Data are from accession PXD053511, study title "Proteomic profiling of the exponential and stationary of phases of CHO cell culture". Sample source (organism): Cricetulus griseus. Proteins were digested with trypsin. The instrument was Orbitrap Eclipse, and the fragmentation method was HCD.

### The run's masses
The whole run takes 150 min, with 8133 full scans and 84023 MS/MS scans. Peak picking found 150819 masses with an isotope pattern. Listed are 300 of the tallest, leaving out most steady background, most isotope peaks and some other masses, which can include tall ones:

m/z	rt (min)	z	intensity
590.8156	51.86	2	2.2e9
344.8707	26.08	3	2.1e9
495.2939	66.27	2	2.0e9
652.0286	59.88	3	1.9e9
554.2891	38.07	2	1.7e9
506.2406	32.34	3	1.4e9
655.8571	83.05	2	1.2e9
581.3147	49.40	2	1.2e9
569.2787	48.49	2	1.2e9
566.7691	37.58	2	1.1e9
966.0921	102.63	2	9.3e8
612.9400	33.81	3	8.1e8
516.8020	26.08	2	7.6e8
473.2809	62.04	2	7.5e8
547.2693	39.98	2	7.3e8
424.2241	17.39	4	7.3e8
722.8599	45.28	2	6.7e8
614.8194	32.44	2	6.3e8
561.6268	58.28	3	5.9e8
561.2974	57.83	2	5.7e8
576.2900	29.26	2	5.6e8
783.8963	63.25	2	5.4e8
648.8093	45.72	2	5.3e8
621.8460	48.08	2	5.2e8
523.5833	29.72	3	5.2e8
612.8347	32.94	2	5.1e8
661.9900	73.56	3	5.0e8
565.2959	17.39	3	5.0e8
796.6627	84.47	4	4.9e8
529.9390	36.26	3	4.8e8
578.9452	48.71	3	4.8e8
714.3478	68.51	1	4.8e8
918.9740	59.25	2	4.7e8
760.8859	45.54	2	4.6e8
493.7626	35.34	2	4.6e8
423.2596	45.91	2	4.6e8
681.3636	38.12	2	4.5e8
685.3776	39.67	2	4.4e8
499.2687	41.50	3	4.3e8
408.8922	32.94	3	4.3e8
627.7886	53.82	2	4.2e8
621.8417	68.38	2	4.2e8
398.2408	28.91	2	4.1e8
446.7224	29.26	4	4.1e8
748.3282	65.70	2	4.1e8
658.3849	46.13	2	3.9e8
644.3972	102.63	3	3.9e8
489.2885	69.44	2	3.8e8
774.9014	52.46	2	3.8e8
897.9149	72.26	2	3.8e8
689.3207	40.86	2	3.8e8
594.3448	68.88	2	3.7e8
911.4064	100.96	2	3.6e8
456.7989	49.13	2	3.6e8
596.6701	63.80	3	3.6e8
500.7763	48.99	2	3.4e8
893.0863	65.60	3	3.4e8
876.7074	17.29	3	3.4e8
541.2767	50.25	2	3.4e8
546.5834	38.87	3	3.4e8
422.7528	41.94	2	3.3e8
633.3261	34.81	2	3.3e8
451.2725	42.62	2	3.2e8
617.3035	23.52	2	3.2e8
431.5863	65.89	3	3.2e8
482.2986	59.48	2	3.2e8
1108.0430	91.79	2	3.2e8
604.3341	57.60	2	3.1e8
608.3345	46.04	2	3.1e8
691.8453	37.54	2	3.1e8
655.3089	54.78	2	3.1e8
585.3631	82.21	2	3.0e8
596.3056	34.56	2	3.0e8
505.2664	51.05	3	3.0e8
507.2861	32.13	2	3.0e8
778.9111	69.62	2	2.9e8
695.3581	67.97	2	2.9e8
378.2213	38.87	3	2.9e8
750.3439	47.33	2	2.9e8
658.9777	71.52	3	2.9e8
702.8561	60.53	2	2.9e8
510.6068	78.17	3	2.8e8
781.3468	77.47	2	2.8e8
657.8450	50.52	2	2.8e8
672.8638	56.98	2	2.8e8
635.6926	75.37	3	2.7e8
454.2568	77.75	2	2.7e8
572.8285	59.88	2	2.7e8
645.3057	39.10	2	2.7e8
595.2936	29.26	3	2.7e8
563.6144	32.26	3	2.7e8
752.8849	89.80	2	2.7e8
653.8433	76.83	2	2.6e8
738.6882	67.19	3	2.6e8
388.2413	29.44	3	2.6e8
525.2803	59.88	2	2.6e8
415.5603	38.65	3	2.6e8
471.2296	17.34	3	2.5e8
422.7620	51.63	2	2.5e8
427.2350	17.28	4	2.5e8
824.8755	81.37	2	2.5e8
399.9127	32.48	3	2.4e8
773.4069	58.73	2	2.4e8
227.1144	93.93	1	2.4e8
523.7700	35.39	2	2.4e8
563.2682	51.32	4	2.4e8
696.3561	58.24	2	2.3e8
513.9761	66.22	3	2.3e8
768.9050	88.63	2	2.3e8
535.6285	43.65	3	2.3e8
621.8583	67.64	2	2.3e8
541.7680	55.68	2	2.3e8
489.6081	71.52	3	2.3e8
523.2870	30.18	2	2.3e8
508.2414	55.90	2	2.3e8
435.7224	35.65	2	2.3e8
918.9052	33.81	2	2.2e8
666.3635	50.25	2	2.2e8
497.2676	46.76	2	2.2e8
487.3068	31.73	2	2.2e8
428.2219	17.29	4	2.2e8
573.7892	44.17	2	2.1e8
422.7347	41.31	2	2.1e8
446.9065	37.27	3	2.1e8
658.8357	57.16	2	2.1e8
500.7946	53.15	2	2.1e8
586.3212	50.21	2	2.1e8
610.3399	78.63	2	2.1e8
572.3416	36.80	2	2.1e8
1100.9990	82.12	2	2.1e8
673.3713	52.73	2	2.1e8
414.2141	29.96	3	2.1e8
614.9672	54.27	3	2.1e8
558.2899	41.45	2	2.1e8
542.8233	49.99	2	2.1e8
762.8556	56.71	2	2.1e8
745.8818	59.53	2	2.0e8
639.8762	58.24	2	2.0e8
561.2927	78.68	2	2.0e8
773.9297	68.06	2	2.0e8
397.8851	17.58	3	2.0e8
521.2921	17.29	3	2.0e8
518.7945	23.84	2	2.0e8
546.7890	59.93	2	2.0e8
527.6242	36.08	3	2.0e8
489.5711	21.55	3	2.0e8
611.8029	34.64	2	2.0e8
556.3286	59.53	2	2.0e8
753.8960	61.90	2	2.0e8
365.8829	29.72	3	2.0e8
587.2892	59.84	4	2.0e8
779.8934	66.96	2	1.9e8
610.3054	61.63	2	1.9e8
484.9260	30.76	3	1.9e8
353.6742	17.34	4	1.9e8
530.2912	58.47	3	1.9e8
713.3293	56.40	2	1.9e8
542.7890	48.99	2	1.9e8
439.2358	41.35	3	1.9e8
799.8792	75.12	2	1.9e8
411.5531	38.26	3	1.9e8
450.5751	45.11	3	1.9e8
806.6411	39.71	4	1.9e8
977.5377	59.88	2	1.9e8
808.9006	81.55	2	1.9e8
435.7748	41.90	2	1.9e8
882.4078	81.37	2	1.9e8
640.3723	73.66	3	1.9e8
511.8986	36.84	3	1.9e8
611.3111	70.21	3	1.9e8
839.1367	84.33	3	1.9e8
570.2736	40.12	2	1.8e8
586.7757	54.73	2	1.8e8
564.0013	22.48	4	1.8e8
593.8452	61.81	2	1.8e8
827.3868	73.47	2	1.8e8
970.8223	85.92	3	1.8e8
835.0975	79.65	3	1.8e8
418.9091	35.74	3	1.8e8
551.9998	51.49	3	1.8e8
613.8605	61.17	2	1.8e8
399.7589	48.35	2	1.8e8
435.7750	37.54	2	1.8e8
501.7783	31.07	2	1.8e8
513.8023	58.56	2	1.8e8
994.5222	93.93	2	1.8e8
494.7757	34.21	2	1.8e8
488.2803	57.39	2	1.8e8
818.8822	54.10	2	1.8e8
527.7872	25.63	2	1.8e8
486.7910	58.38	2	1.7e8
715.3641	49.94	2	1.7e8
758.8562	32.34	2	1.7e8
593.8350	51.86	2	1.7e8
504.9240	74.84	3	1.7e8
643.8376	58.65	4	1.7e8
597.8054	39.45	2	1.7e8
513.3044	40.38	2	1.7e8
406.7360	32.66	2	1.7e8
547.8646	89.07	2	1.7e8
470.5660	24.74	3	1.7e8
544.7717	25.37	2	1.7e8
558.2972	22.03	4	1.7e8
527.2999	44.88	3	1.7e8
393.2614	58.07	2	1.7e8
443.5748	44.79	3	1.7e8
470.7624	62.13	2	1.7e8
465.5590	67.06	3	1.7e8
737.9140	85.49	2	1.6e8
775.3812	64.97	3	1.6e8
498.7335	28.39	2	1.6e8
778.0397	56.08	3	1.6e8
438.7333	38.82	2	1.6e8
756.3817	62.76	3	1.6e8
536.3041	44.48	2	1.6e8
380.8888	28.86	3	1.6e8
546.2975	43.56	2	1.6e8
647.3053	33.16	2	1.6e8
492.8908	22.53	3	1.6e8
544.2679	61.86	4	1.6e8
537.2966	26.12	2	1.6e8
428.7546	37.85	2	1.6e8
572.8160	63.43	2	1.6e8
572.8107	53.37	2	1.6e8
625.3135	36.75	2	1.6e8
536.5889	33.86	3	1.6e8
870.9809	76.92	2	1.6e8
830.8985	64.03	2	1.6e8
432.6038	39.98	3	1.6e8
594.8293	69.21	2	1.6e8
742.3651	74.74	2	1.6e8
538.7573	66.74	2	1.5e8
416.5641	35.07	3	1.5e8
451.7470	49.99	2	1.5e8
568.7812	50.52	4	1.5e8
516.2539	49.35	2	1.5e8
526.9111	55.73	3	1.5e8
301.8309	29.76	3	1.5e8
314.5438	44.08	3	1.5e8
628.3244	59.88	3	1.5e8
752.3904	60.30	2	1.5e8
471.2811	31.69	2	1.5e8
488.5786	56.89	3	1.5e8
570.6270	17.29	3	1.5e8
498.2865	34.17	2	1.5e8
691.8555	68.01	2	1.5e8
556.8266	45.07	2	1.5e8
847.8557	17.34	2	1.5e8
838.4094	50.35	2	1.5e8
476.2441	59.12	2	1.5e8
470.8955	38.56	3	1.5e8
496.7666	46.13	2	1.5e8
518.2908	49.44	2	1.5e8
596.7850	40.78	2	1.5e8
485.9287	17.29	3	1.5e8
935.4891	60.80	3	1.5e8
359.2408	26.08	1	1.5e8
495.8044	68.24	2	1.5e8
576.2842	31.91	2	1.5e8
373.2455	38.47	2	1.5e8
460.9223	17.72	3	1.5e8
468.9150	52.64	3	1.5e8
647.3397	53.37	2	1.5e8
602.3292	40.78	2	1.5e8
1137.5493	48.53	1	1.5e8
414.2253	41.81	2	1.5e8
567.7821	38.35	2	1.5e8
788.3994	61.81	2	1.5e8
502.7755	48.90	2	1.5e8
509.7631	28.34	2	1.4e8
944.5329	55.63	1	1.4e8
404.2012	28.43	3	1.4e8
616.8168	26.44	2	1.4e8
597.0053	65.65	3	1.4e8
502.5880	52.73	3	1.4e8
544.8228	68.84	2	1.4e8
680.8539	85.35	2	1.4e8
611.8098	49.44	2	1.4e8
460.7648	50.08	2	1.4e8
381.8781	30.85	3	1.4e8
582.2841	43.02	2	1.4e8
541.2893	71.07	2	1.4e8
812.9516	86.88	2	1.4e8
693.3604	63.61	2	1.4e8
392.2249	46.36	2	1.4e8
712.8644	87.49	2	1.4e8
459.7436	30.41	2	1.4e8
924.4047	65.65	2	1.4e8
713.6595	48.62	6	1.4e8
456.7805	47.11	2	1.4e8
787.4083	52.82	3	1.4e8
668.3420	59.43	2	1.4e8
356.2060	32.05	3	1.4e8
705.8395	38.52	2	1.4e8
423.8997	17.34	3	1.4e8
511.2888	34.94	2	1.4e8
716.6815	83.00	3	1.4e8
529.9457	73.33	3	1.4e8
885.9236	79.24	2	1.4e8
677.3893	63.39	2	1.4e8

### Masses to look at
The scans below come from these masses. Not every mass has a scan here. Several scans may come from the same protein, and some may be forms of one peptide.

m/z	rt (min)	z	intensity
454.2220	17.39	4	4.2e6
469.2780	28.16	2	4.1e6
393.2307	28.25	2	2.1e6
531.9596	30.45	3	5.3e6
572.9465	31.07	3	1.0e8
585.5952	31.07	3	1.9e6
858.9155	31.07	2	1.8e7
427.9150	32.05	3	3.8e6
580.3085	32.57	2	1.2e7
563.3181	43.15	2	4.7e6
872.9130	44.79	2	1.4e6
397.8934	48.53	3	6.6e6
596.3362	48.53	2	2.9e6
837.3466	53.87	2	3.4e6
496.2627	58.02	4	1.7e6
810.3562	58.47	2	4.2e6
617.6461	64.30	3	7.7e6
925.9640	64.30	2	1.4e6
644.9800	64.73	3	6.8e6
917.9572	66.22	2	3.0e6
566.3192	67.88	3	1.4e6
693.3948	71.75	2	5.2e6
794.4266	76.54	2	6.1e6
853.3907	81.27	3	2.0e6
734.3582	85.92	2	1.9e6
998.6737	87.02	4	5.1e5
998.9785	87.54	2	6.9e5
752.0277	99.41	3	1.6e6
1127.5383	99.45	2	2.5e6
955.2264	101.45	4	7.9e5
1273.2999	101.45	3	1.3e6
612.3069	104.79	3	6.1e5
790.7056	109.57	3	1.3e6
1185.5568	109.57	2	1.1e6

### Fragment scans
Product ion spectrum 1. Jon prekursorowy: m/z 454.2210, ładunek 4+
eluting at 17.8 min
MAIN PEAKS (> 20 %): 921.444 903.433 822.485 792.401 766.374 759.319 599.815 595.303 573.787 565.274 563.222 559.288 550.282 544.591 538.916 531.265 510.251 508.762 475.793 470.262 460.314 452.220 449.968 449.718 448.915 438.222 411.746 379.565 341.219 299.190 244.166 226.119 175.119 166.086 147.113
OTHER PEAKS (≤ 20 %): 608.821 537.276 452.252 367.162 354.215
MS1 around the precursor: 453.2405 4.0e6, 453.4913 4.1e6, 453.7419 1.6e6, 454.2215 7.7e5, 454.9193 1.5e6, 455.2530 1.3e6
Peptide: QQHGEANKENIRQDF (0.90)
Annotated peaks:
* 166.09 = y1
* 449.72 = precursor-H2O^4+
* 449.97 = precursor-NH3^4+
* 452.22 = y7-H2O^2+
* 563.22 = b5-NH3
* 565.27 = y4
* 573.79 = y9-NH3^2+
* 792.40 = y6
* 903.43 = y7-H2O
* 921.44 = y7

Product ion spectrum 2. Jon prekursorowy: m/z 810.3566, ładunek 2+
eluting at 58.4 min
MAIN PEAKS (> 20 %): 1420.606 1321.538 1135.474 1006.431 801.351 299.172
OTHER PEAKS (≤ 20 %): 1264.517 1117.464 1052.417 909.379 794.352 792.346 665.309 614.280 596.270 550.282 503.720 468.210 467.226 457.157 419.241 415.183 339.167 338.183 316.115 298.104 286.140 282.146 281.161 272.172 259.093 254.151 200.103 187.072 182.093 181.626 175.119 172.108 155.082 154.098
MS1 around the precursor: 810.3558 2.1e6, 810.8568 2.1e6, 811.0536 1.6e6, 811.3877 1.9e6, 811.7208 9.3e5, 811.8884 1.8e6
Peptide: QAVGEEPDEDMFPR (0.99)
Annotated peaks:
* 172.11 = a2
* 175.12 = y1
* 182.09 = b2-H2O
* 187.07 = int(GE)
* 200.10 = b2
* 259.09 = int(EE)
* 272.17 = y2
* 281.16 = b3-H2O
* 282.15 = b3-NH3
* 286.14 = int(VGE)
* 298.10 = int(GEE-H2O)
* 299.17 = b3
* 316.12 = int(GEE)
* 338.18 = b4-H2O
* 339.17 = b4-NH3
* 415.18 = int(VGEE)
* 419.24 = y3
* 457.16 = int(PDED)
* 467.23 = b5-H2O
* 468.21 = b5-NH3
* 503.72 = y8^2+
* 550.28 = y4
* 596.27 = b6-H2O
* 614.28 = b6
* 665.31 = y5
* 794.35 = y6
* 801.35 = precursor-H2O^2+
* 909.38 = y7
* 1006.43 = y8
* 1052.42 = b10-H2O
* 1117.46 = y9-H2O
* 1135.47 = y9
* 1264.52 = y10
* 1321.54 = y11
* 1420.61 = y12

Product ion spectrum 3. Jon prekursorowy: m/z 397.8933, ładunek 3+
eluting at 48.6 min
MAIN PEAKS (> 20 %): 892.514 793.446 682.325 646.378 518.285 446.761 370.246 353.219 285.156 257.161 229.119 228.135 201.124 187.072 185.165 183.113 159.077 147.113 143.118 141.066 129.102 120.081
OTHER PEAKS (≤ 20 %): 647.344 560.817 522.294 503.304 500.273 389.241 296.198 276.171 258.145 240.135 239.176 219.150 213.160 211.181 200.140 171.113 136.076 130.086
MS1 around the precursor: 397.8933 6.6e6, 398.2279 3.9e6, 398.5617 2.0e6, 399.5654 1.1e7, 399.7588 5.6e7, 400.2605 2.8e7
Peptide: ADLVFKEIEK (0.99)
Annotated peaks:
* 120.08 = immonium F
* 129.10 = y1-H2O
* 130.09 = y1-NH3
* 147.11 = y1
* 159.08 = a2
* 187.07 = b2
* 258.15 = y2-H2O
* 389.24 = y3
* 446.76 = y7^2+
* 500.27 = y4-H2O
* 503.30 = y8^2+
* 518.29 = y4
* 560.82 = y9^2+
* 646.38 = y5
* 793.45 = y6
* 892.51 = y7

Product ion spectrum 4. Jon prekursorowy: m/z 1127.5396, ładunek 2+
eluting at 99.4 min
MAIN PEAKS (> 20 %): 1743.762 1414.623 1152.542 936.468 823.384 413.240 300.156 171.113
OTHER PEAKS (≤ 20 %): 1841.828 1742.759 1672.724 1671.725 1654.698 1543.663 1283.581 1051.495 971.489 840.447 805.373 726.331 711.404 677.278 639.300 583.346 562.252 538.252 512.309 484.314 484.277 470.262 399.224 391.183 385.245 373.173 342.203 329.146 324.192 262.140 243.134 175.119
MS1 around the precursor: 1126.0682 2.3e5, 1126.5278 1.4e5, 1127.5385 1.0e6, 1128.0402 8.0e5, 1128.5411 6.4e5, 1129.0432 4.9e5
Peptide: AVEIVAQEMMTDLPSTFEDK (0.99)
Annotated peaks:
* 171.11 = b2
* 243.13 = int(EI)
* 262.14 = y2
* 300.16 = b3
* 324.19 = int(VEI-H2O)
* 329.15 = int(AQE)
* 342.20 = int(VEI)
* 373.17 = y3-H2O
* 385.25 = a4
* 391.18 = y3
* 399.22 = int(LPST)
* 413.24 = b4
* 484.31 = a5
* 512.31 = b5
* 538.25 = y4
* 562.25 = int(PSTFE)
* 583.35 = b6
* 639.30 = y5
* 677.28 = int(PSTFED)
* 711.40 = b7
* 726.33 = y6
* 805.37 = y7-H2O
* 823.38 = y7
* 840.45 = b8
* 936.47 = y8
* 971.49 = b9
* 1051.50 = y9
* 1152.54 = y10
* 1283.58 = y11
* 1414.62 = y12
* 1543.66 = y13
* 1654.70 = y14-NH3
* 1671.73 = y14
* 1672.72 = y14 M+1
* 1742.76 = y15
* 1743.76 = y15 M+1
* 1841.83 = y16

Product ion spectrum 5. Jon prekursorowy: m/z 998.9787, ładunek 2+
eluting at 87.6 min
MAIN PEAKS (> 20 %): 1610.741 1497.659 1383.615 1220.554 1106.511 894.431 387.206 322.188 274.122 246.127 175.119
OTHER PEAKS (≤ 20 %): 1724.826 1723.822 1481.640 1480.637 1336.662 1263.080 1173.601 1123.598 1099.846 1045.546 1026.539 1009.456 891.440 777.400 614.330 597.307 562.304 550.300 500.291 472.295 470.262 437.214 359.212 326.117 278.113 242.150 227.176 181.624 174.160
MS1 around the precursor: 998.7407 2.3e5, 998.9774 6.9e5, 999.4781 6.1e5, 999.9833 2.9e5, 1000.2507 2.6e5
Peptide: C[+57.0215]LLINYNPDSQELDFR (0.99)
Annotated peaks:
* 175.12 = y1
* 227.18 = int(LL)
* 246.13 = a2
* 274.12 = b2
* 278.11 = int(NY)
* 322.19 = y2
* 359.21 = a3
* 387.21 = b3
* 437.21 = y3
* 472.30 = a4
* 500.29 = b4
* 550.30 = y4
* 597.31 = b5-NH3
* 614.33 = b5
* 777.40 = b6
* 891.44 = b7
* 894.43 = y7
* 1009.46 = y8
* 1106.51 = y9
* 1220.55 = y10
* 1383.62 = y11
* 1480.64 = y12-NH3
* 1481.64 = y12-NH3 M+1
* 1497.66 = y12
* 1610.74 = y13
* 1723.82 = y14
* 1724.83 = y14 M+1

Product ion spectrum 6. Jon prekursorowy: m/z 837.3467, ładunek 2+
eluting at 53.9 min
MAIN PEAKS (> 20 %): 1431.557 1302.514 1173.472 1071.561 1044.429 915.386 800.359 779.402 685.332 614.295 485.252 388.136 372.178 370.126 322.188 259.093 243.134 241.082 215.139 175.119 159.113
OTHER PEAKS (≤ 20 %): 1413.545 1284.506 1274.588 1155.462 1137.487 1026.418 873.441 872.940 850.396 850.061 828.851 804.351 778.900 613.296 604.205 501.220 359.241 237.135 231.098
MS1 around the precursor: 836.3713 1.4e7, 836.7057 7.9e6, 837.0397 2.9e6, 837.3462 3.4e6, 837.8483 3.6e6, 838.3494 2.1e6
Peptide: LEEEEEDDAEYFR (0.99)
Annotated peaks:
* 175.12 = y1
* 215.14 = a2
* 231.10 = int(EE-CO)
* 241.08 = int(EE-H2O)
* 243.13 = b2
* 259.09 = int(EE)
* 322.19 = y2
* 370.13 = int(EEE-H2O)
* 372.18 = b3
* 388.14 = int(EEE)
* 485.25 = y3
* 501.22 = b4
* 614.30 = y4
* 685.33 = y5
* 800.36 = y6
* 915.39 = y7
* 1026.42 = y8-H2O
* 1044.43 = y8
* 1155.46 = y9-H2O
* 1173.47 = y9
* 1284.51 = y10-H2O
* 1302.51 = y10
* 1413.55 = y11-H2O
* 1431.56 = y11

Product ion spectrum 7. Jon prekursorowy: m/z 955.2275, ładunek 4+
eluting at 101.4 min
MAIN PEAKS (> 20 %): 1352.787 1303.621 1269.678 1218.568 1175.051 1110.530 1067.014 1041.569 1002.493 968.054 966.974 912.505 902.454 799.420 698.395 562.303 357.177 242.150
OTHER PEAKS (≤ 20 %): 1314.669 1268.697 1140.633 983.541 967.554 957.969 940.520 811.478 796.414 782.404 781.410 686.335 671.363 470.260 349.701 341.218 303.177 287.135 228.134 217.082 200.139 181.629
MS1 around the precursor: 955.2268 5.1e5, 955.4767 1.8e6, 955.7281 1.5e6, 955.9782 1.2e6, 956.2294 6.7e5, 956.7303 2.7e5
Peptide: LQDISELLATGAGLSESEAEPDGEHNITELPQAVAGR (0.99)
Annotated peaks:
* 200.14 = int(NI-CO)
* 217.08 = int(SE)
* 228.13 = int(NI)
* 242.15 = b2
* 287.14 = int(TGAG)
* 303.18 = y3
* 349.70 = y7^2+
* 357.18 = b3
* 470.26 = b4
* 686.34 = b6
* 698.40 = y7
* 781.41 = b7-H2O
* 796.41 = y15^2+
* 799.42 = b7
* 811.48 = y8
* 902.45 = y17^2+
* 912.51 = b8
* 940.52 = y9
* 957.97 = y18-H2O^2+
* 966.97 = y18^2+
* 983.54 = b9
* 1002.49 = y19^2+
* 1041.57 = y10
* 1067.01 = y20^2+
* 1110.53 = y21^2+
* 1175.05 = y22^2+
* 1218.57 = y23^2+
* 1268.70 = y12
* 1269.68 = b13
* 1303.62 = y25^2+

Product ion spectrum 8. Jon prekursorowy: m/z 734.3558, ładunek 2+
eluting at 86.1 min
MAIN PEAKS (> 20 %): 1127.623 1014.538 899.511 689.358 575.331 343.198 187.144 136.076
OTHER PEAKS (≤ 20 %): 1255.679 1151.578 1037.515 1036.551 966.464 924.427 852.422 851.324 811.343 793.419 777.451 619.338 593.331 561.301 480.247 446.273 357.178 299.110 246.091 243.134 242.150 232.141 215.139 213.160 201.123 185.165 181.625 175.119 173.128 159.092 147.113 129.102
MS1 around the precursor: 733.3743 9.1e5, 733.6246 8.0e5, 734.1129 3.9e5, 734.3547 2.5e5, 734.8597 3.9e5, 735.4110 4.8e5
Peptide: GGMADC[+57.0215]VLALGFEK (0.90)
Annotated peaks:
* 129.10 = y1-H2O
* 147.11 = y1
* 246.09 = b3
* 480.25 = y4
* 593.33 = y5
* 777.45 = y7
* 1036.55 = y9
* 1151.58 = y10

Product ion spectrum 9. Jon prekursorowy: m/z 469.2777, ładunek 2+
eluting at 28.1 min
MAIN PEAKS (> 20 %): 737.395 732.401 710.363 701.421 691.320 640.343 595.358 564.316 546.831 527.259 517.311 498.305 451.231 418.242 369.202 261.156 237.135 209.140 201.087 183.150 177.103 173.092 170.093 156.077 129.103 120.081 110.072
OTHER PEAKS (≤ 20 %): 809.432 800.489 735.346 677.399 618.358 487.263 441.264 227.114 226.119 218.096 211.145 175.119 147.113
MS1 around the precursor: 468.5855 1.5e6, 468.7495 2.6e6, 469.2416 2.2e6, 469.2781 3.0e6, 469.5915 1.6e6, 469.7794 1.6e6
Peptide: HVDVLINK (0.99)
Annotated peaks:
* 110.07 = immonium H
* 129.10 = y1-H2O
* 147.11 = y1
* 209.14 = a2
* 226.12 = b4^2+
* 237.14 = b2
* 261.16 = y2
* 451.23 = b4
* 564.32 = b5
* 677.40 = b6
* 701.42 = y6
* 800.49 = y7
Likely also present: GFNTVATAR (2+, m/z 468.75): y1 175.12, y4 418.24, y5 517.31, y6 618.36, y7 732.40

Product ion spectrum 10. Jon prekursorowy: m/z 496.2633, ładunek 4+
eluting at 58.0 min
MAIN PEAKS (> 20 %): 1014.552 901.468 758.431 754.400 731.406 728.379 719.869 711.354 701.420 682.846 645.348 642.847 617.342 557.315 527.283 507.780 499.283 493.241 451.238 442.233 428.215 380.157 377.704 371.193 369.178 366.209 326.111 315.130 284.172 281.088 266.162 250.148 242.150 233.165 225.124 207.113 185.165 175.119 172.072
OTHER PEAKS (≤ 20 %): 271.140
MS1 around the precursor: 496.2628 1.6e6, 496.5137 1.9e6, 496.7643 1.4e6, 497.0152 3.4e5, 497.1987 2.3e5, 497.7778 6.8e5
Peptide: IQEGVGNGNVLFHSFVHK (0.99)
Annotated peaks:
* 172.07 = int(GN)
* 225.12 = b2-NH3
* 242.15 = b2
* 266.16 = y2-H2O
* 271.14 = int(VGN)
* 284.17 = y2
* 315.13 = int(QEG)
* 371.19 = b3
* 377.70 = y6^2+
* 428.22 = b4
* 442.23 = y7-H2O^2+
* 451.24 = y7^2+
* 507.78 = y8^2+
* 527.28 = b5
* 557.32 = y9^2+
* 617.34 = y5
* 642.85 = y11^2+
* 719.87 = y13-NH3^2+
* 728.38 = y13^2+
* 754.40 = y6
* 901.47 = y7
* 1014.55 = y8

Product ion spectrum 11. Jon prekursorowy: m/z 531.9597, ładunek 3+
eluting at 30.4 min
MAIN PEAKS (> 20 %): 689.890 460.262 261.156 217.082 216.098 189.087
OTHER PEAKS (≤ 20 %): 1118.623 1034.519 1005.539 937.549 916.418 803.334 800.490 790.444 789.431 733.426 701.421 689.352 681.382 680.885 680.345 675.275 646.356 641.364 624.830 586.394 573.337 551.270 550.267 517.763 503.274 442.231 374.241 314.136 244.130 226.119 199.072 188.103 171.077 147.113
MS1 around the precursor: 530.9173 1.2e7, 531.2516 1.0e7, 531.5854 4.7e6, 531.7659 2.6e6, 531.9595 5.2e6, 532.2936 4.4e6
Relative to scan 9, the neutral mass is about 656.32 Da heavier. Shared peaks include scan 9's y1, y2, y6 and y7.
Peptide: TNPTDKHVDVLINK (0.99)
Annotated peaks:
* 147.11 = y1
* 188.10 = a2
* 189.09 = int(TD-CO)
* 199.07 = b2-NH3
* 216.10 = b2
* 217.08 = int(TD)
* 244.13 = y2-NH3
* 261.16 = y2
* 314.14 = int(PTD)
* 374.24 = y3
* 442.23 = int(PTDK)
* 460.26 = y12^3+
* 586.39 = y5
* 641.36 = y11^2+
* 680.89 = y12-H2O^2+
* 681.38 = y12-NH3^2+
* 689.89 = y12^2+
* 701.42 = y6
* 800.49 = y7
* 937.55 = y8

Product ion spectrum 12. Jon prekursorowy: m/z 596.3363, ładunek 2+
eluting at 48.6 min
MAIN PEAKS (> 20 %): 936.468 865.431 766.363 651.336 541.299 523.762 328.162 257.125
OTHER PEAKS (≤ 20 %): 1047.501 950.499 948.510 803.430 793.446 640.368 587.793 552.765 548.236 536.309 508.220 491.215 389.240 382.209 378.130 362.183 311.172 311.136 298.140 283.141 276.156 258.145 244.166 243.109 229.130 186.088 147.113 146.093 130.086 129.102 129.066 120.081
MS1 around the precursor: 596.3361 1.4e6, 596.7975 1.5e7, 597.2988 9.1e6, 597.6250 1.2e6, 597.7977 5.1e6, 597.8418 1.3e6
Same neutral mass as scan 3, at another charge and at about the same time. The peaks in common include that scan's y1, y3 and y6.
Peptide: ADLVFKEIEK (0.90)
Annotated peaks:
* 120.08 = immonium F
* 129.10 = y1-H2O
* 130.09 = y1-NH3
* 147.11 = y1
* 258.15 = y2-H2O
* 276.16 = y2
* 389.24 = y3
* 793.45 = y6
* 803.43 = b7
Likely also present: AGNFYVPAEPK (2+, m/z 596.81): b2 129.07, b3 243.11, y2 244.17, y5 541.30, y6 640.37, y8 950.50

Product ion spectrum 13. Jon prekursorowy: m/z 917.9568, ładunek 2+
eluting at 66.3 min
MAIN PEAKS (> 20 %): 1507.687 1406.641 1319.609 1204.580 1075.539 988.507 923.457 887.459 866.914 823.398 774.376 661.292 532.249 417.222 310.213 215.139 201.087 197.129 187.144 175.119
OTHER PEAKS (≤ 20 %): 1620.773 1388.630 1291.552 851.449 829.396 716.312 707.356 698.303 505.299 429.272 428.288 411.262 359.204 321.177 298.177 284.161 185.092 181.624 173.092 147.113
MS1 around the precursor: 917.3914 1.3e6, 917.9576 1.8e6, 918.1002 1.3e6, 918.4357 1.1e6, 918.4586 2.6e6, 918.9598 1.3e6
Peptide: LTLTSDESTLIEDGNAR (0.99)
Annotated peaks:
* 175.12 = y1
* 187.14 = a2
* 197.13 = b2-H2O
* 215.14 = b2
* 310.21 = b3-H2O
* 411.26 = b4-H2O
* 417.22 = y4
* 429.27 = b4
* 532.25 = y5
* 661.29 = y6
* 774.38 = y7
* 829.40 = b8-H2O
* 887.46 = y8
* 988.51 = y9
* 1075.54 = y10
* 1204.58 = y11
* 1319.61 = y12
* 1388.63 = y13-H2O
* 1406.64 = y13
* 1507.69 = y14
* 1620.77 = y15

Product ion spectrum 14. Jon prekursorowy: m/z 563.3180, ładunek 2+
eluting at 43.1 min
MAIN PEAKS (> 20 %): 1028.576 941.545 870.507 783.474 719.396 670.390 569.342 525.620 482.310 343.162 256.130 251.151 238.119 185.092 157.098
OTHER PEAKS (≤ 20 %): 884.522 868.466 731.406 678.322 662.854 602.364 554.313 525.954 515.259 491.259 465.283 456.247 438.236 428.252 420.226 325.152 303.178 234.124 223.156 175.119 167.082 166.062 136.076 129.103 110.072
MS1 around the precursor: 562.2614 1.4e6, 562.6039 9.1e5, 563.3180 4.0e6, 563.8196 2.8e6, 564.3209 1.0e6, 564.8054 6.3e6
Peptide: PSASLTSPPLR (0.99)
Annotated peaks:
* 157.10 = a2
* 167.08 = b2-H2O
* 175.12 = y1
* 185.09 = b2
* 238.12 = b3-H2O
* 256.13 = b3
* 325.15 = b4-H2O
* 343.16 = b4
* 428.25 = a5
* 438.24 = b5-H2O
* 456.25 = b5
* 465.28 = y4-NH3
* 482.31 = y4
* 554.31 = precursor-H2O^2+
* 569.34 = y5
* 670.39 = y6
* 783.47 = y7
* 870.51 = y8
* 941.55 = y9
* 1028.58 = y10

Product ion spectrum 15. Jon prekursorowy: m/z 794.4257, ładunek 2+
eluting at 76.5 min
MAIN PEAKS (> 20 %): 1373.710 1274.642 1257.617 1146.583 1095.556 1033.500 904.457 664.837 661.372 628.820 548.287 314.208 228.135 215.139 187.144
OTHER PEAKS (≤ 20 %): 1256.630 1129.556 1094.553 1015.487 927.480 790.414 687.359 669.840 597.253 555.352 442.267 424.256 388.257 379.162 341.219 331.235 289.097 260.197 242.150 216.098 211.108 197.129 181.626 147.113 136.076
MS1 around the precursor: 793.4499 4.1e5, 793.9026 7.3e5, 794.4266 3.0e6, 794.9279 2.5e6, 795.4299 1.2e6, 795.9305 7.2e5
Peptide: TIVQLENEIC[+57.0215]QIK (0.99)
Annotated peaks:
* 147.11 = y1
* 187.14 = a2
* 197.13 = b2-H2O
* 215.14 = b2
* 228.14 = int(VQ)
* 242.15 = int(QL)
* 260.20 = y2
* 289.10 = int(C[+57.0215]Q)
* 314.21 = b3
* 341.22 = int(IVQ)
* 388.26 = y3
* 424.26 = b4-H2O
* 442.27 = b4
* 548.29 = y4
* 555.35 = b5
* 628.82 = y10-H2O^2+
* 661.37 = y5
* 687.36 = y11^2+
* 790.41 = y6
* 904.46 = y7
* 927.48 = b8
* 1015.49 = y8-H2O
* 1033.50 = y8
* 1129.56 = y9-NH3
* 1146.58 = y9
* 1256.63 = y10-H2O
* 1257.62 = y10-NH3
* 1274.64 = y10
* 1373.71 = y11

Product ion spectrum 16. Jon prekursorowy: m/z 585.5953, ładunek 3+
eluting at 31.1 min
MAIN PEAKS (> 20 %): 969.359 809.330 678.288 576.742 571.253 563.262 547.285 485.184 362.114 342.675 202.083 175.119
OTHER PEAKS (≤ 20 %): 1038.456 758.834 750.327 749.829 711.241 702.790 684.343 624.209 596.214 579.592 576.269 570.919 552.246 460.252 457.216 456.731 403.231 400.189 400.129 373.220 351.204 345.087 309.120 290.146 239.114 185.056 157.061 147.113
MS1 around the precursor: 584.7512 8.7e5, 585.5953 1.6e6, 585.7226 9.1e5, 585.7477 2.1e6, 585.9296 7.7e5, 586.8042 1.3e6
Peptide: no confident match

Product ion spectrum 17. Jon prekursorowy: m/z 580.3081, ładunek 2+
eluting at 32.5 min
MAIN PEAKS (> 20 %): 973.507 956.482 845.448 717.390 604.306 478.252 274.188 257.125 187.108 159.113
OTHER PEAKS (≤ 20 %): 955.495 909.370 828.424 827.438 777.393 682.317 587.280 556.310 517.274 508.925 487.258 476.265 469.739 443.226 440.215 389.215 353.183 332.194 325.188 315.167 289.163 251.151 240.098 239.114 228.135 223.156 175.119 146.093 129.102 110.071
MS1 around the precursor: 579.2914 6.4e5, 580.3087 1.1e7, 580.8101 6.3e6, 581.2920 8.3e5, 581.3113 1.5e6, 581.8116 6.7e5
Peptide: SVQQLSQDVR (0.99)
Annotated peaks:
* 159.11 = a2
* 175.12 = y1
* 187.11 = b2
* 228.14 = int(VQ)
* 257.13 = int(QQ)
* 274.19 = y2
* 315.17 = b3
* 389.22 = y3
* 443.23 = b4
* 478.25 = y8-H2O^2+
* 487.26 = y8^2+
* 517.27 = y4
* 556.31 = b5
* 587.28 = y5-NH3
* 604.31 = y5
* 717.39 = y6
* 827.44 = y7-H2O
* 828.42 = y7-NH3
* 845.45 = y7
* 955.50 = y8-H2O
* 956.48 = y8-NH3
* 973.51 = y8

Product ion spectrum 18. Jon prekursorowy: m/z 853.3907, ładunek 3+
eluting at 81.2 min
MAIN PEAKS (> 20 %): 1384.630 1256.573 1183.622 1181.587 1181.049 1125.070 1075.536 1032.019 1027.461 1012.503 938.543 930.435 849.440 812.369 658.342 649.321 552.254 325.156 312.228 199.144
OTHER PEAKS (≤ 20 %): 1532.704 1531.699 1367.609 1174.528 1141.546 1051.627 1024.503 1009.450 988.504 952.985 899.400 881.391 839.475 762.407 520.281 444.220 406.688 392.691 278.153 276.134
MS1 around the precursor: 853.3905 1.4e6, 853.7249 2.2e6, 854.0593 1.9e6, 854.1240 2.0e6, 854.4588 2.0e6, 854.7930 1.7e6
Peptide: HSVNNPYSQFQDEYSLEEIMK (0.99)
Annotated peaks:
* 276.13 = int(QF)
* 278.15 = y2
* 325.16 = b6^2+
* 406.69 = b7^2+
* 520.28 = y4
* 552.25 = b5
* 649.32 = y5
* 762.41 = y6
* 812.37 = b7
* 849.44 = y7
* 881.39 = b8-H2O
* 899.40 = b8
* 1009.45 = b9-H2O
* 1012.50 = y8
* 1027.46 = b9
* 1141.55 = y9
* 1174.53 = b10
* 1256.57 = y10
* 1367.61 = y11-NH3
* 1384.63 = y11
* 1531.70 = y12
* 1532.70 = y12 M+1

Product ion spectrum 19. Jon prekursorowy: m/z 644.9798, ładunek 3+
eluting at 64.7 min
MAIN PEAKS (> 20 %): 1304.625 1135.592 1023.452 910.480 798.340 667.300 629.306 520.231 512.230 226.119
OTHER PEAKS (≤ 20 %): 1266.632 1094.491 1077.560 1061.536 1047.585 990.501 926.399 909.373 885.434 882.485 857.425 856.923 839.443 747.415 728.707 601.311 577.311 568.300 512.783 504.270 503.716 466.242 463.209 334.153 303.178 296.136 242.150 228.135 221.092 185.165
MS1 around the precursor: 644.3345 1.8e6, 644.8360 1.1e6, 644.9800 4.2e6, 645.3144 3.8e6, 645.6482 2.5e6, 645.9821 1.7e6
Peptide: YGLSAHPLAPQMFGC[+57.0215]AGR (0.99)
Annotated peaks:
* 221.09 = b2
* 226.12 = int(PQ)
* 296.14 = int(SAH)
* 303.18 = y3
* 334.15 = y6^2+
* 463.21 = y4
* 503.72 = y9-NH3^2+
* 504.27 = b10^2+
* 512.23 = y9^2+
* 520.23 = y5
* 568.30 = b11^2+
* 601.31 = a6
* 629.31 = b6
* 667.30 = y6
* 798.34 = y7
* 839.44 = b8
* 856.92 = y16^2+
* 857.43 = y16^2+ M+1
* 882.49 = a9
* 885.43 = y17^2+
* 909.37 = y8-NH3
* 910.48 = b9
* 926.40 = y8
* 1023.45 = y9
* 1094.49 = y10
* 1135.59 = b11
* 1266.63 = b12
* 1304.63 = y12

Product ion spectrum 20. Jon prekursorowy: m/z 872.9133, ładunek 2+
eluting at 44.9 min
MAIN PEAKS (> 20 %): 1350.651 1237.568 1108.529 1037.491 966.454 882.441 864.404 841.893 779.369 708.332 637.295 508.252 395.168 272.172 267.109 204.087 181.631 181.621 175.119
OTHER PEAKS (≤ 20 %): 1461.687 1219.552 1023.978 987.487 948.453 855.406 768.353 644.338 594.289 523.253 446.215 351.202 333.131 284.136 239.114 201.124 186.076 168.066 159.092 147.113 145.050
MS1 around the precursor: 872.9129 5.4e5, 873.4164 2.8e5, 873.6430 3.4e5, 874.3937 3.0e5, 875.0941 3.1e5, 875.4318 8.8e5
Peptide: [+27.9949]-THQIEAAPTSSAGDGFK (0.75) or T[+27.9949]HQIEAAPTSSAGDGFK (0.15)
Positional isomers that this scan does not fully resolve.
Annotated peaks (first sequence):
* 147.11 = y1
* 239.11 = a2
* 267.11 = b2
* 351.20 = y3
* 395.17 = b3
* 508.25 = b4
* 523.25 = y5
* 594.29 = y6
* 637.30 = b5
* 708.33 = b6
* 768.35 = y8
* 779.37 = b7
* 864.40 = precursor-NH3^2+
* 966.45 = y10
* 1037.49 = y11
* 1108.53 = y12
* 1219.55 = y13-H2O
* 1237.57 = y13
* 1350.65 = y14
* 1461.69 = y15-NH3

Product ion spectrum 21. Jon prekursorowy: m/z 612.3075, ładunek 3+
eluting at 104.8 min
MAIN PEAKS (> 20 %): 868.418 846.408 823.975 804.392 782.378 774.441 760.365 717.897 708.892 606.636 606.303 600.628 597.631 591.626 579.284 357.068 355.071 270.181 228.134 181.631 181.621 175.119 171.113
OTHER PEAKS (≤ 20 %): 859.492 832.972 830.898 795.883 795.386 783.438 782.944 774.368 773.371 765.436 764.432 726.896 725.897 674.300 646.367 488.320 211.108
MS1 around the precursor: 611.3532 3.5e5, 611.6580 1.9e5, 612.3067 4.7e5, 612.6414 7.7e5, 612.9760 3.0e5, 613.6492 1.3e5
Peptide: LTLTSDESTLIEDGNAR (0.60)
Annotated peaks:
* 175.12 = y1
* 606.30 = precursor-H2O^3+
* 606.64 = precursor-NH3^3+
* 760.37 = b7
* 774.37 = y7

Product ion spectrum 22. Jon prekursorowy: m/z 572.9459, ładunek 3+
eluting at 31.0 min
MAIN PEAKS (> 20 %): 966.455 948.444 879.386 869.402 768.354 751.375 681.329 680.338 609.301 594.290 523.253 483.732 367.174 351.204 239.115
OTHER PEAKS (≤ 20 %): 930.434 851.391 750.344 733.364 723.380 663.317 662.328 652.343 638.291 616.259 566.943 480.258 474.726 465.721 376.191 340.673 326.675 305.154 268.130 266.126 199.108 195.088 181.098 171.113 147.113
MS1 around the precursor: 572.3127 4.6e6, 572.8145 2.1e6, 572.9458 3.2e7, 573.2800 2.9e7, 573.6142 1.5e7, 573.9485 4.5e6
Peptide: THQIEAAPTSSAGDGFK (0.99)
Annotated peaks:
* 147.11 = y1
* 171.11 = int(PT-CO)
* 181.10 = int(PT-H2O)
* 199.11 = int(PT)
* 239.12 = b2
* 266.13 = int(HQ)
* 305.15 = b5^2+
* 340.67 = b6^2+
* 351.20 = y3
* 367.17 = b3
* 376.19 = b7^2+
* 474.73 = y10-H2O^2+
* 480.26 = b4
* 483.73 = y10^2+
* 523.25 = y5
* 566.94 = precursor-H2O^3+
* 594.29 = y6
* 609.30 = b5
* 652.34 = a6
* 662.33 = b6-H2O
* 663.32 = b6-NH3
* 680.34 = b6
* 681.33 = y7
* 723.38 = a7
* 733.36 = b7-H2O
* 750.34 = y8-H2O
* 751.38 = b7
* 768.35 = y8
* 851.39 = y9-H2O
* 869.40 = y9
* 948.44 = y10-H2O
* 966.46 = y10

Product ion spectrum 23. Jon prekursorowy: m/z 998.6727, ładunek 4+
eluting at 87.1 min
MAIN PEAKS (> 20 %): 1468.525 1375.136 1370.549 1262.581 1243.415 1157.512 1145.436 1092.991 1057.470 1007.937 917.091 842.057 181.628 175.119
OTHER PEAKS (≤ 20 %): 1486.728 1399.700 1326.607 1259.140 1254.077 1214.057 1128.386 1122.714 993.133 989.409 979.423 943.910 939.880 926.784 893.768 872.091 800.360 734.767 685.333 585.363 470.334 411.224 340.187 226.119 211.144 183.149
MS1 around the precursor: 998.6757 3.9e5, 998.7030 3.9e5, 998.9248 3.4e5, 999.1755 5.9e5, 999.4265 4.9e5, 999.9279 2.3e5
Peptide: T[+79.9663]RTDGDSDAEDPGAPLEAVGAGRLEEEEEDDAEYFR (0.45) or TRTDGDS[+79.9663]DAEDPGAPLEAVGAGRLEEEEEDDAEYFR (0.30) or TRT[+79.9663]DGDSDAEDPGAPLEAVGAGRLEEEEEDDAEYFR (0.10)
Positional isomers that this scan does not fully resolve.
Annotated peaks (first sequence):
* 175.12 = y1
* 183.15 = int(PL-CO)
* 211.14 = int(PL)
* 226.12 = int(PGA)
* 340.19 = int(PLE)
* 411.22 = int(APLE)
* 685.33 = y5
* 734.77 = b14^2+
* 800.36 = y6
* 842.06 = y22^3+
* 917.09 = y25^3+
* 939.88 = b18^2+
* 943.91 = y15^2+
* 979.42 = y16^2+
* 989.41 = b19^2+
* 1007.94 = y17^2+
* 1057.47 = y18^2+
* 1092.99 = y19^2+
* 1128.39 = b10
* 1145.44 = b11-H3PO4
* 1157.51 = y20^2+
* 1214.06 = y21^2+
* 1243.42 = b11
* 1254.08 = y22-NH3^2+
* 1262.58 = y22^2+
* 1326.61 = y24^2+
* 1370.55 = b14-H3PO4
* 1375.14 = y25^2+
* 1468.53 = b14

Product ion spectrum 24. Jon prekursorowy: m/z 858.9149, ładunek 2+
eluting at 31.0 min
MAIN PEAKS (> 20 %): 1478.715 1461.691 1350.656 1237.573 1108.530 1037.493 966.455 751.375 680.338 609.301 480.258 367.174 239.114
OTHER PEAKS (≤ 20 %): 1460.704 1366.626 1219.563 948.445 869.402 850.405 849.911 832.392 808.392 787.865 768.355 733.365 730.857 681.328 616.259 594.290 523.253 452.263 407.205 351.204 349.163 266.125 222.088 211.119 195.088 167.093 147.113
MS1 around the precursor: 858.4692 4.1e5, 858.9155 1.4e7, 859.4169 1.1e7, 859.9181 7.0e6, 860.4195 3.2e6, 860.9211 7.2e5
Same neutral mass as scan 22, at another charge and at about the same time. The peaks in common include scan 22's y1, y3, y5, y6, y7, y8, y9 and y10.
Peptide: THQIEAAPTSSAGDGFK (0.99)
Annotated peaks:
* 147.11 = y1
* 211.12 = a2
* 239.11 = b2
* 266.13 = int(HQ)
* 349.16 = b3-H2O
* 351.20 = y3
* 367.17 = b3
* 452.26 = a4
* 480.26 = b4
* 523.25 = y5
* 594.29 = y6
* 609.30 = b5
* 680.34 = b6
* 681.33 = y7
* 730.86 = y15-H2O^2+
* 733.37 = b7-H2O
* 751.38 = b7
* 768.36 = y8
* 808.39 = y16^2+
* 849.91 = precursor-H2O^2+
* 850.41 = precursor-NH3^2+
* 869.40 = y9
* 948.45 = y10-H2O
* 966.46 = y10
* 1037.49 = y11
* 1108.53 = y12
* 1219.56 = y13-H2O
* 1237.57 = y13
* 1350.66 = y14
* 1366.63 = b14
* 1460.70 = y15-H2O
* 1461.69 = y15-NH3
* 1478.72 = y15

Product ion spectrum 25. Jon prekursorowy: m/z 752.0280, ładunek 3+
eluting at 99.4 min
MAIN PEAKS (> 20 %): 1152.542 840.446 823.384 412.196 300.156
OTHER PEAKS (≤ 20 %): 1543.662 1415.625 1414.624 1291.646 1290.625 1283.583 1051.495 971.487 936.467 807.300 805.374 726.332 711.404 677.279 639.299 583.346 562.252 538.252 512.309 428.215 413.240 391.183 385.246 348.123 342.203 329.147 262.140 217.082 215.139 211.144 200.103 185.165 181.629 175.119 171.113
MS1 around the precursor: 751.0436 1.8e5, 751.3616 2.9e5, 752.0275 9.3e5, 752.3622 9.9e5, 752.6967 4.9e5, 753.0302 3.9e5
Same neutral mass as scan 4, in a different charge state and at about the same time. The peaks in common include that scan's y6, y7, y8, y9, y10, y11, y12 and y13.
Peptide: AVEIVAQEMMTDLPSTFEDK (0.99)
Annotated peaks:
* 171.11 = b2
* 200.10 = int(AQ)
* 211.14 = int(LP)
* 217.08 = int(TD)
* 262.14 = y2
* 300.16 = b3
* 329.15 = int(AQE)
* 342.20 = int(VEI)
* 348.12 = int(MTD)
* 385.25 = a4
* 391.18 = y3
* 412.20 = y7^2+
* 413.24 = b4
* 428.22 = int(VAQE)
* 512.31 = b5
* 538.25 = y4
* 562.25 = int(PSTFE)
* 583.35 = b6
* 639.30 = y5
* 677.28 = int(PSTFED)
* 711.40 = b7
* 726.33 = y6
* 805.37 = y7-H2O
* 823.38 = y7
* 840.45 = b8
* 936.47 = y8
* 971.49 = b9
* 1051.50 = y9
* 1152.54 = y10
* 1283.58 = y11
* 1414.62 = y12
* 1415.63 = y12 M+1
* 1543.66 = y13

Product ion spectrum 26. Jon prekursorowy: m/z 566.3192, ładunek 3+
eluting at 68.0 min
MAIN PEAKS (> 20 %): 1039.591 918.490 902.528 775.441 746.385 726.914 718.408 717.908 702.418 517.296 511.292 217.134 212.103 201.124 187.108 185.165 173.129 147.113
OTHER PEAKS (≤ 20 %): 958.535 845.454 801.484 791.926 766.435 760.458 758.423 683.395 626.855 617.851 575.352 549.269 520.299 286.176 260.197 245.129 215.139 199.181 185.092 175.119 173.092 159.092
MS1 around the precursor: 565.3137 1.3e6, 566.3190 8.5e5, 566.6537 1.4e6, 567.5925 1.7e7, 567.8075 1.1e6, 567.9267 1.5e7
Peptide: FPSINVHTVNLNTIK (0.99)
Annotated peaks:
* 147.11 = y1
* 173.13 = int(SI-CO)
* 185.09 = int(PS)
* 201.12 = int(SI)
* 215.14 = int(TI)
* 217.13 = a2
* 245.13 = b2
* 260.20 = y2
* 286.18 = y5-NH3^2+
* 511.29 = y9-H2O^2+
* 517.30 = y14^3+
* 520.30 = y9^2+
* 617.85 = y11-H2O^2+
* 626.86 = y11^2+
* 683.40 = y12^2+
* 702.42 = y6
* 717.91 = y13-H2O^2+
* 718.41 = y13-H2O^2+ M+1
* 726.91 = y13^2+
* 766.44 = y14-H2O^2+
* 775.44 = y14^2+
* 801.48 = y7
* 902.53 = y8
* 1039.59 = y9

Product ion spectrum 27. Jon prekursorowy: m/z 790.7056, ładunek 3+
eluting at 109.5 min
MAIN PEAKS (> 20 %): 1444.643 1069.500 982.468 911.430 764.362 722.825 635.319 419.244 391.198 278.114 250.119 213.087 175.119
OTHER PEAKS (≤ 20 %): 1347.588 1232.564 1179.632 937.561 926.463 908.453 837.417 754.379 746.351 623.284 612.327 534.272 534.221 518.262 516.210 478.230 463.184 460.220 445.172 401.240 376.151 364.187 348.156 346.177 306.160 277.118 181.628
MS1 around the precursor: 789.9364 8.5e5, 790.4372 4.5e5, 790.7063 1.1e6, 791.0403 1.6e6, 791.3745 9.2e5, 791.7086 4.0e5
Peptide: NYLSYLTAPDYSAFETDIMR (0.99)
Annotated peaks:
* 175.12 = y1
* 213.09 = int(PD)
* 250.12 = a2
* 277.12 = int(FE)
* 278.11 = b2
* 306.16 = y2
* 346.18 = int(YLS-H2O)
* 348.16 = int(AFE)
* 364.19 = int(YLS)
* 376.15 = int(PDY)
* 391.20 = b3
* 419.24 = y3
* 460.22 = b4-H2O
* 463.18 = int(PDYS)
* 478.23 = b4
* 534.22 = int(PDYSA)
* 534.27 = y4
* 623.28 = b5-H2O
* 635.32 = y5
* 722.83 = y12^2+
* 746.35 = y6-H2O
* 754.38 = b6
* 764.36 = y6
* 837.42 = b7-H2O
* 908.45 = b8-H2O
* 911.43 = y7
* 926.46 = b8
* 982.47 = y8
* 1069.50 = y9
* 1232.56 = y10
* 1347.59 = y11
* 1444.64 = y12

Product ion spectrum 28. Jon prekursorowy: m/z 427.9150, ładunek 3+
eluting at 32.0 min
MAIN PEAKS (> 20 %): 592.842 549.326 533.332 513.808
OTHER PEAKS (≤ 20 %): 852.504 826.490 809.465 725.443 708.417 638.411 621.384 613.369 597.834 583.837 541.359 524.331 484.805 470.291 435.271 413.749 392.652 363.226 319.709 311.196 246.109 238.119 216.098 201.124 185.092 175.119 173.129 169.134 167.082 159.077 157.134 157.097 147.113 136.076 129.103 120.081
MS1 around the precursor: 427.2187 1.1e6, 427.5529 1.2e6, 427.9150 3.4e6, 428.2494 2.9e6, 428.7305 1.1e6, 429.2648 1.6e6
Against scan 14, this peptide measures about 156.10 Da heavier. Recurring here: scan 14's b2 and y1. Moved by the same mass: scan 14's y4 to 638.41 (y5 here), y5 to 725.44 (y6 here), y6 to 826.49 (y7 here).
Peptide: PSASLTSPPLRR (0.99)
Annotated peaks:
* 157.10 = a2
* 159.08 = int(SA)
* 167.08 = b2-H2O
* 173.13 = int(SL-CO)
* 175.12 = y1
* 185.09 = b2
* 201.12 = int(SL)
* 238.12 = b3-H2O
* 246.11 = int(SAS)
* 311.20 = y5-NH3^2+
* 319.71 = y5^2+
* 363.23 = y6^2+
* 413.75 = y7^2+
* 470.29 = y8^2+
* 513.81 = y9^2+
* 524.33 = y4-NH3
* 541.36 = y4
* 549.33 = y10^2+
* 583.84 = y11-H2O^2+
* 592.84 = y11^2+
* 621.38 = y5-NH3
* 638.41 = y5
* 708.42 = y6-NH3
* 725.44 = y6
* 809.47 = y7-NH3
* 826.49 = y7

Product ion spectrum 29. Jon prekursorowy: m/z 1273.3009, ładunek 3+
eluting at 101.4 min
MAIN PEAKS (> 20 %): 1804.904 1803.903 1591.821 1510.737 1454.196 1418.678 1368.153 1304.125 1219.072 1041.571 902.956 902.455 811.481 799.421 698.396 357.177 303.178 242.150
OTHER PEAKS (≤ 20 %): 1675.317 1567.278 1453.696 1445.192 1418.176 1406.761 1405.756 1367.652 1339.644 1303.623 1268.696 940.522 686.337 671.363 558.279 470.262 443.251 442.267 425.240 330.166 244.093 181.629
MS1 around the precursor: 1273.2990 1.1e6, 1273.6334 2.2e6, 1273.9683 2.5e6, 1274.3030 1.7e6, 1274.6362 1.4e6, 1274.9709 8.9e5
The same neutral mass as scan 7, at another charge and at about the same time. Shared peaks include scan 7's y3, y7, y8, y9, y10, y12, y17^2+ and y25^2+.
Peptide: LQDISELLATGAGLSESEAEPDGEHNITELPQAVAGR (0.99)
Annotated peaks:
* 242.15 = b2
* 244.09 = int(QD)
* 303.18 = y3
* 330.17 = int(ISE)
* 357.18 = b3
* 442.27 = a4
* 443.25 = int(ISEL)
* 470.26 = b4
* 686.34 = b6
* 698.40 = y7
* 799.42 = b7
* 811.48 = y8
* 902.46 = y17^2+
* 902.96 = y17^2+ M+1
* 940.52 = y9
* 1041.57 = y10
* 1268.70 = y12
* 1303.62 = y25^2+
* 1304.13 = y25^2+ M+1
* 1367.65 = y27^2+
* 1368.15 = y27^2+ M+1
* 1405.76 = y13
* 1406.76 = y13 M+1
* 1418.18 = y28^2+
* 1445.19 = y29-NH3^2+
* 1453.70 = y29^2+
* 1591.82 = y15
* 1803.90 = y17
* 1804.90 = y17 M+1

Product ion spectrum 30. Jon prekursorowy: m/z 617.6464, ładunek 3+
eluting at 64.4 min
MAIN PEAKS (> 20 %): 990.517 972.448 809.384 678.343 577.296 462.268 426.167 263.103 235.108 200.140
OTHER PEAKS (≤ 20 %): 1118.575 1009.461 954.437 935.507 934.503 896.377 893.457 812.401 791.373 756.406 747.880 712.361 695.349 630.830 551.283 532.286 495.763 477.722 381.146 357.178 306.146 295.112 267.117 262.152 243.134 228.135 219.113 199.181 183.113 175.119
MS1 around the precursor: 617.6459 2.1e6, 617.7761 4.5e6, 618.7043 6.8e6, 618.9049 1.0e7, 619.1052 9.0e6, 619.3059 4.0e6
Peptide: NLEAYAAQPHSFVFTR (0.99)
Annotated peaks:
* 175.12 = y1
* 200.14 = a2
* 228.14 = b2
* 306.15 = int(AYA)
* 357.18 = b3
* 495.76 = y8^2+
* 551.28 = y9-NH3^2+
* 630.83 = y11^2+
* 712.36 = y12^2+
* 747.88 = y13^2+
* 756.41 = y6
* 812.40 = y14^2+
* 893.46 = y7
* 990.52 = y8
* 1118.58 = y9
Likely also present: DFYMTDSISR (2+, m/z 617.78): y2 262.15, b2 263.10, b3 426.17, y4 462.27, y5 577.30, y6 678.34, y7 809.38, y8 972.45

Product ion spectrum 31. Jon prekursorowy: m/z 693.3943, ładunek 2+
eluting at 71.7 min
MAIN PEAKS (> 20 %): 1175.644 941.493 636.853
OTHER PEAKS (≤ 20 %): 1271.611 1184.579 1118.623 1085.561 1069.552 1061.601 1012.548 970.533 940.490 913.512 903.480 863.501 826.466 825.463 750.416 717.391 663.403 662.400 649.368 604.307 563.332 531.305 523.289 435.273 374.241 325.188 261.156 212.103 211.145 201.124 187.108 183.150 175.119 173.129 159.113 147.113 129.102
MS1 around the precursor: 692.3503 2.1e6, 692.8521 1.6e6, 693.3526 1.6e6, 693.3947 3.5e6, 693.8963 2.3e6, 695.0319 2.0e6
Peptide: LPGGPTLTFQINK (0.99)
Annotated peaks:
* 129.10 = y1-H2O
* 147.11 = y1
* 183.15 = a2
* 211.15 = b2
* 212.10 = int(PGG)
* 261.16 = y2
* 325.19 = b4
* 374.24 = y3
* 523.29 = b6
* 531.31 = y9^2+
* 636.85 = y12^2+
* 649.37 = y5
* 750.42 = y6
* 863.50 = y7
* 1012.55 = b10
* 1061.60 = y9
* 1118.62 = y10
* 1175.64 = y11
Likely also present: LSDQDYVQFIR (2+, m/z 692.35): y1 175.12, b2 201.12, y3 435.27, y4 563.33, y5 662.40, y6 825.46, y7 940.49

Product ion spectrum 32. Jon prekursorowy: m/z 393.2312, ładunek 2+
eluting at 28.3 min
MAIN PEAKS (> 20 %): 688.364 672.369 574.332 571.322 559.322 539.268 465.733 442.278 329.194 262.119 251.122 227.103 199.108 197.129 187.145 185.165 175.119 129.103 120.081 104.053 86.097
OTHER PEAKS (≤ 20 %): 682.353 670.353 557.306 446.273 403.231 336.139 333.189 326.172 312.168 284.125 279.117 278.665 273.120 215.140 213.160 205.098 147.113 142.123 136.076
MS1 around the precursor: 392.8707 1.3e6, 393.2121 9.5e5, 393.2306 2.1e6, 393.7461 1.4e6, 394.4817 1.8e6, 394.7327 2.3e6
Peptide: LTEIGPR (0.99)
Annotated peaks:
* 86.10 = immonium L/I
* 175.12 = y1
* 187.15 = a2
* 197.13 = b2-H2O
* 215.14 = b2
* 312.17 = y3-NH3
* 326.17 = b3-H2O
* 329.19 = y3
* 442.28 = y4
* 571.32 = y5
* 672.37 = y6

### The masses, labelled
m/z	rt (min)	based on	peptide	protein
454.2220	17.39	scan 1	QQHGEANKENIRQDF	Bcas2
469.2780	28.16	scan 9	HVDVLINK	Scp2
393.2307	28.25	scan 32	LTEIGPR	Peter pan homolog (A0A8C2M7D9)
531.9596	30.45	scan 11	TNPTDKHVDVLINK	Scp2
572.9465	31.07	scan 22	THQIEAAPTSSAGDGFK	Scp2
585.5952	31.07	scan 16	no label	-
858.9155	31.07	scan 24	THQIEAAPTSSAGDGFK	Scp2
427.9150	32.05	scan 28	PSASLTSPPLRR	Scp2
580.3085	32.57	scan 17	SVQQLSQDVR	Peter pan homolog (A0A8C2M7D9)
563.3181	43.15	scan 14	PSASLTSPPLR	Scp2
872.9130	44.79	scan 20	[+27.9949]-THQIEAAPTSSAGDGFK (site uncertain)	Scp2
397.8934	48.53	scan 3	ADLVFKEIEK	Scp2
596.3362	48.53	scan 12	ADLVFKEIEK	Scp2
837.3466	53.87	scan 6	LEEEEEDDAEYFR	Peter pan homolog (A0A8C2M7D9)
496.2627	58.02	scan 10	IQEGVGNGNVLFHSFVHK	Peter pan homolog (A0A8C2M7D9)
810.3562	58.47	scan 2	QAVGEEPDEDMFPR	Peter pan homolog (A0A8C2M7D9)
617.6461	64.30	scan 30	NLEAYAAQPHSFVFTR	Peter pan homolog (A0A8C2M7D9)
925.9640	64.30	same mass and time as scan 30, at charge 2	NLEAYAAQPHSFVFTR	Peter pan homolog (A0A8C2M7D9)
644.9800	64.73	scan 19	YGLSAHPLAPQMFGC[+57.0215]AGR	Scp2
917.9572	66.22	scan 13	LTLTSDESTLIEDGNAR	Serinc1
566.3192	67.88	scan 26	FPSINVHTVNLNTIK	Peter pan homolog (A0A8C2M7D9)
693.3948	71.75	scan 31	LPGGPTLTFQINK	Peter pan homolog (A0A8C2M7D9)
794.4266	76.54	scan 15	TIVQLENEIC[+57.0215]QIK	Bcas2
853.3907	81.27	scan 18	HSVNNPYSQFQDEYSLEEIMK	Scp2
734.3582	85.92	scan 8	GGMADC[+57.0215]VLALGFEK	Scp2
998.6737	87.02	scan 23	T[+79.9663]RTDGDSDAEDPGAPLEAVGAGRLEEEEEDDAEYFR (site uncertain)	Peter pan homolog (A0A8C2M7D9)
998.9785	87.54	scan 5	C[+57.0215]LLINYNPDSQELDFR	Peter pan homolog (A0A8C2M7D9)
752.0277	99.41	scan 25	AVEIVAQEMMTDLPSTFEDK	Scp2
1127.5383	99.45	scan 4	AVEIVAQEMMTDLPSTFEDK	Scp2
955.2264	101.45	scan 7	LQDISELLATGAGLSESEAEPDGEHNITELPQAVAGR	Peter pan homolog (A0A8C2M7D9)
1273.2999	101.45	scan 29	LQDISELLATGAGLSESEAEPDGEHNITELPQAVAGR	Peter pan homolog (A0A8C2M7D9)
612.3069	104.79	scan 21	LTLTSDESTLIEDGNAR (uncertain)	Serinc1, if the peptide is right
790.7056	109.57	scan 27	NYLSYLTAPDYSAFETDIMR	Bcas2
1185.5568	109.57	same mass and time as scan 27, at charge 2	NYLSYLTAPDYSAFETDIMR	Bcas2

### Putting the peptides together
- Scans 1, 15 and 27: 3 peptides of Pre-mRNA-splicing factor SPF27 (Bcas2, A0A061IM09). These scans cover residues 48-67 and 198-225 of its 225 residues.
- Scans 2, 5, 6, 7, 10, 17, 23, 26, 29, 30, 31 and 32: 11 peptides of Peter pan homolog (LOC100772531, A0A8C2M7D9). These scans cover residues 21-36, 42-51, 102-114, 164-178, 180-195, 224-260, 272-278, 286-303 and 356-405 of its 469 residues.
- Scans 3, 4, 8, 9, 11, 12, 14, 18, 19, 20, 22, 24, 25 and 28: 10 peptides of Sterol carrier protein 2 (Scp2, G3GW11). These scans cover residues 2-13, 110-123, 137-168, 191-211, 251-270 and 416-442 of its 547 residues.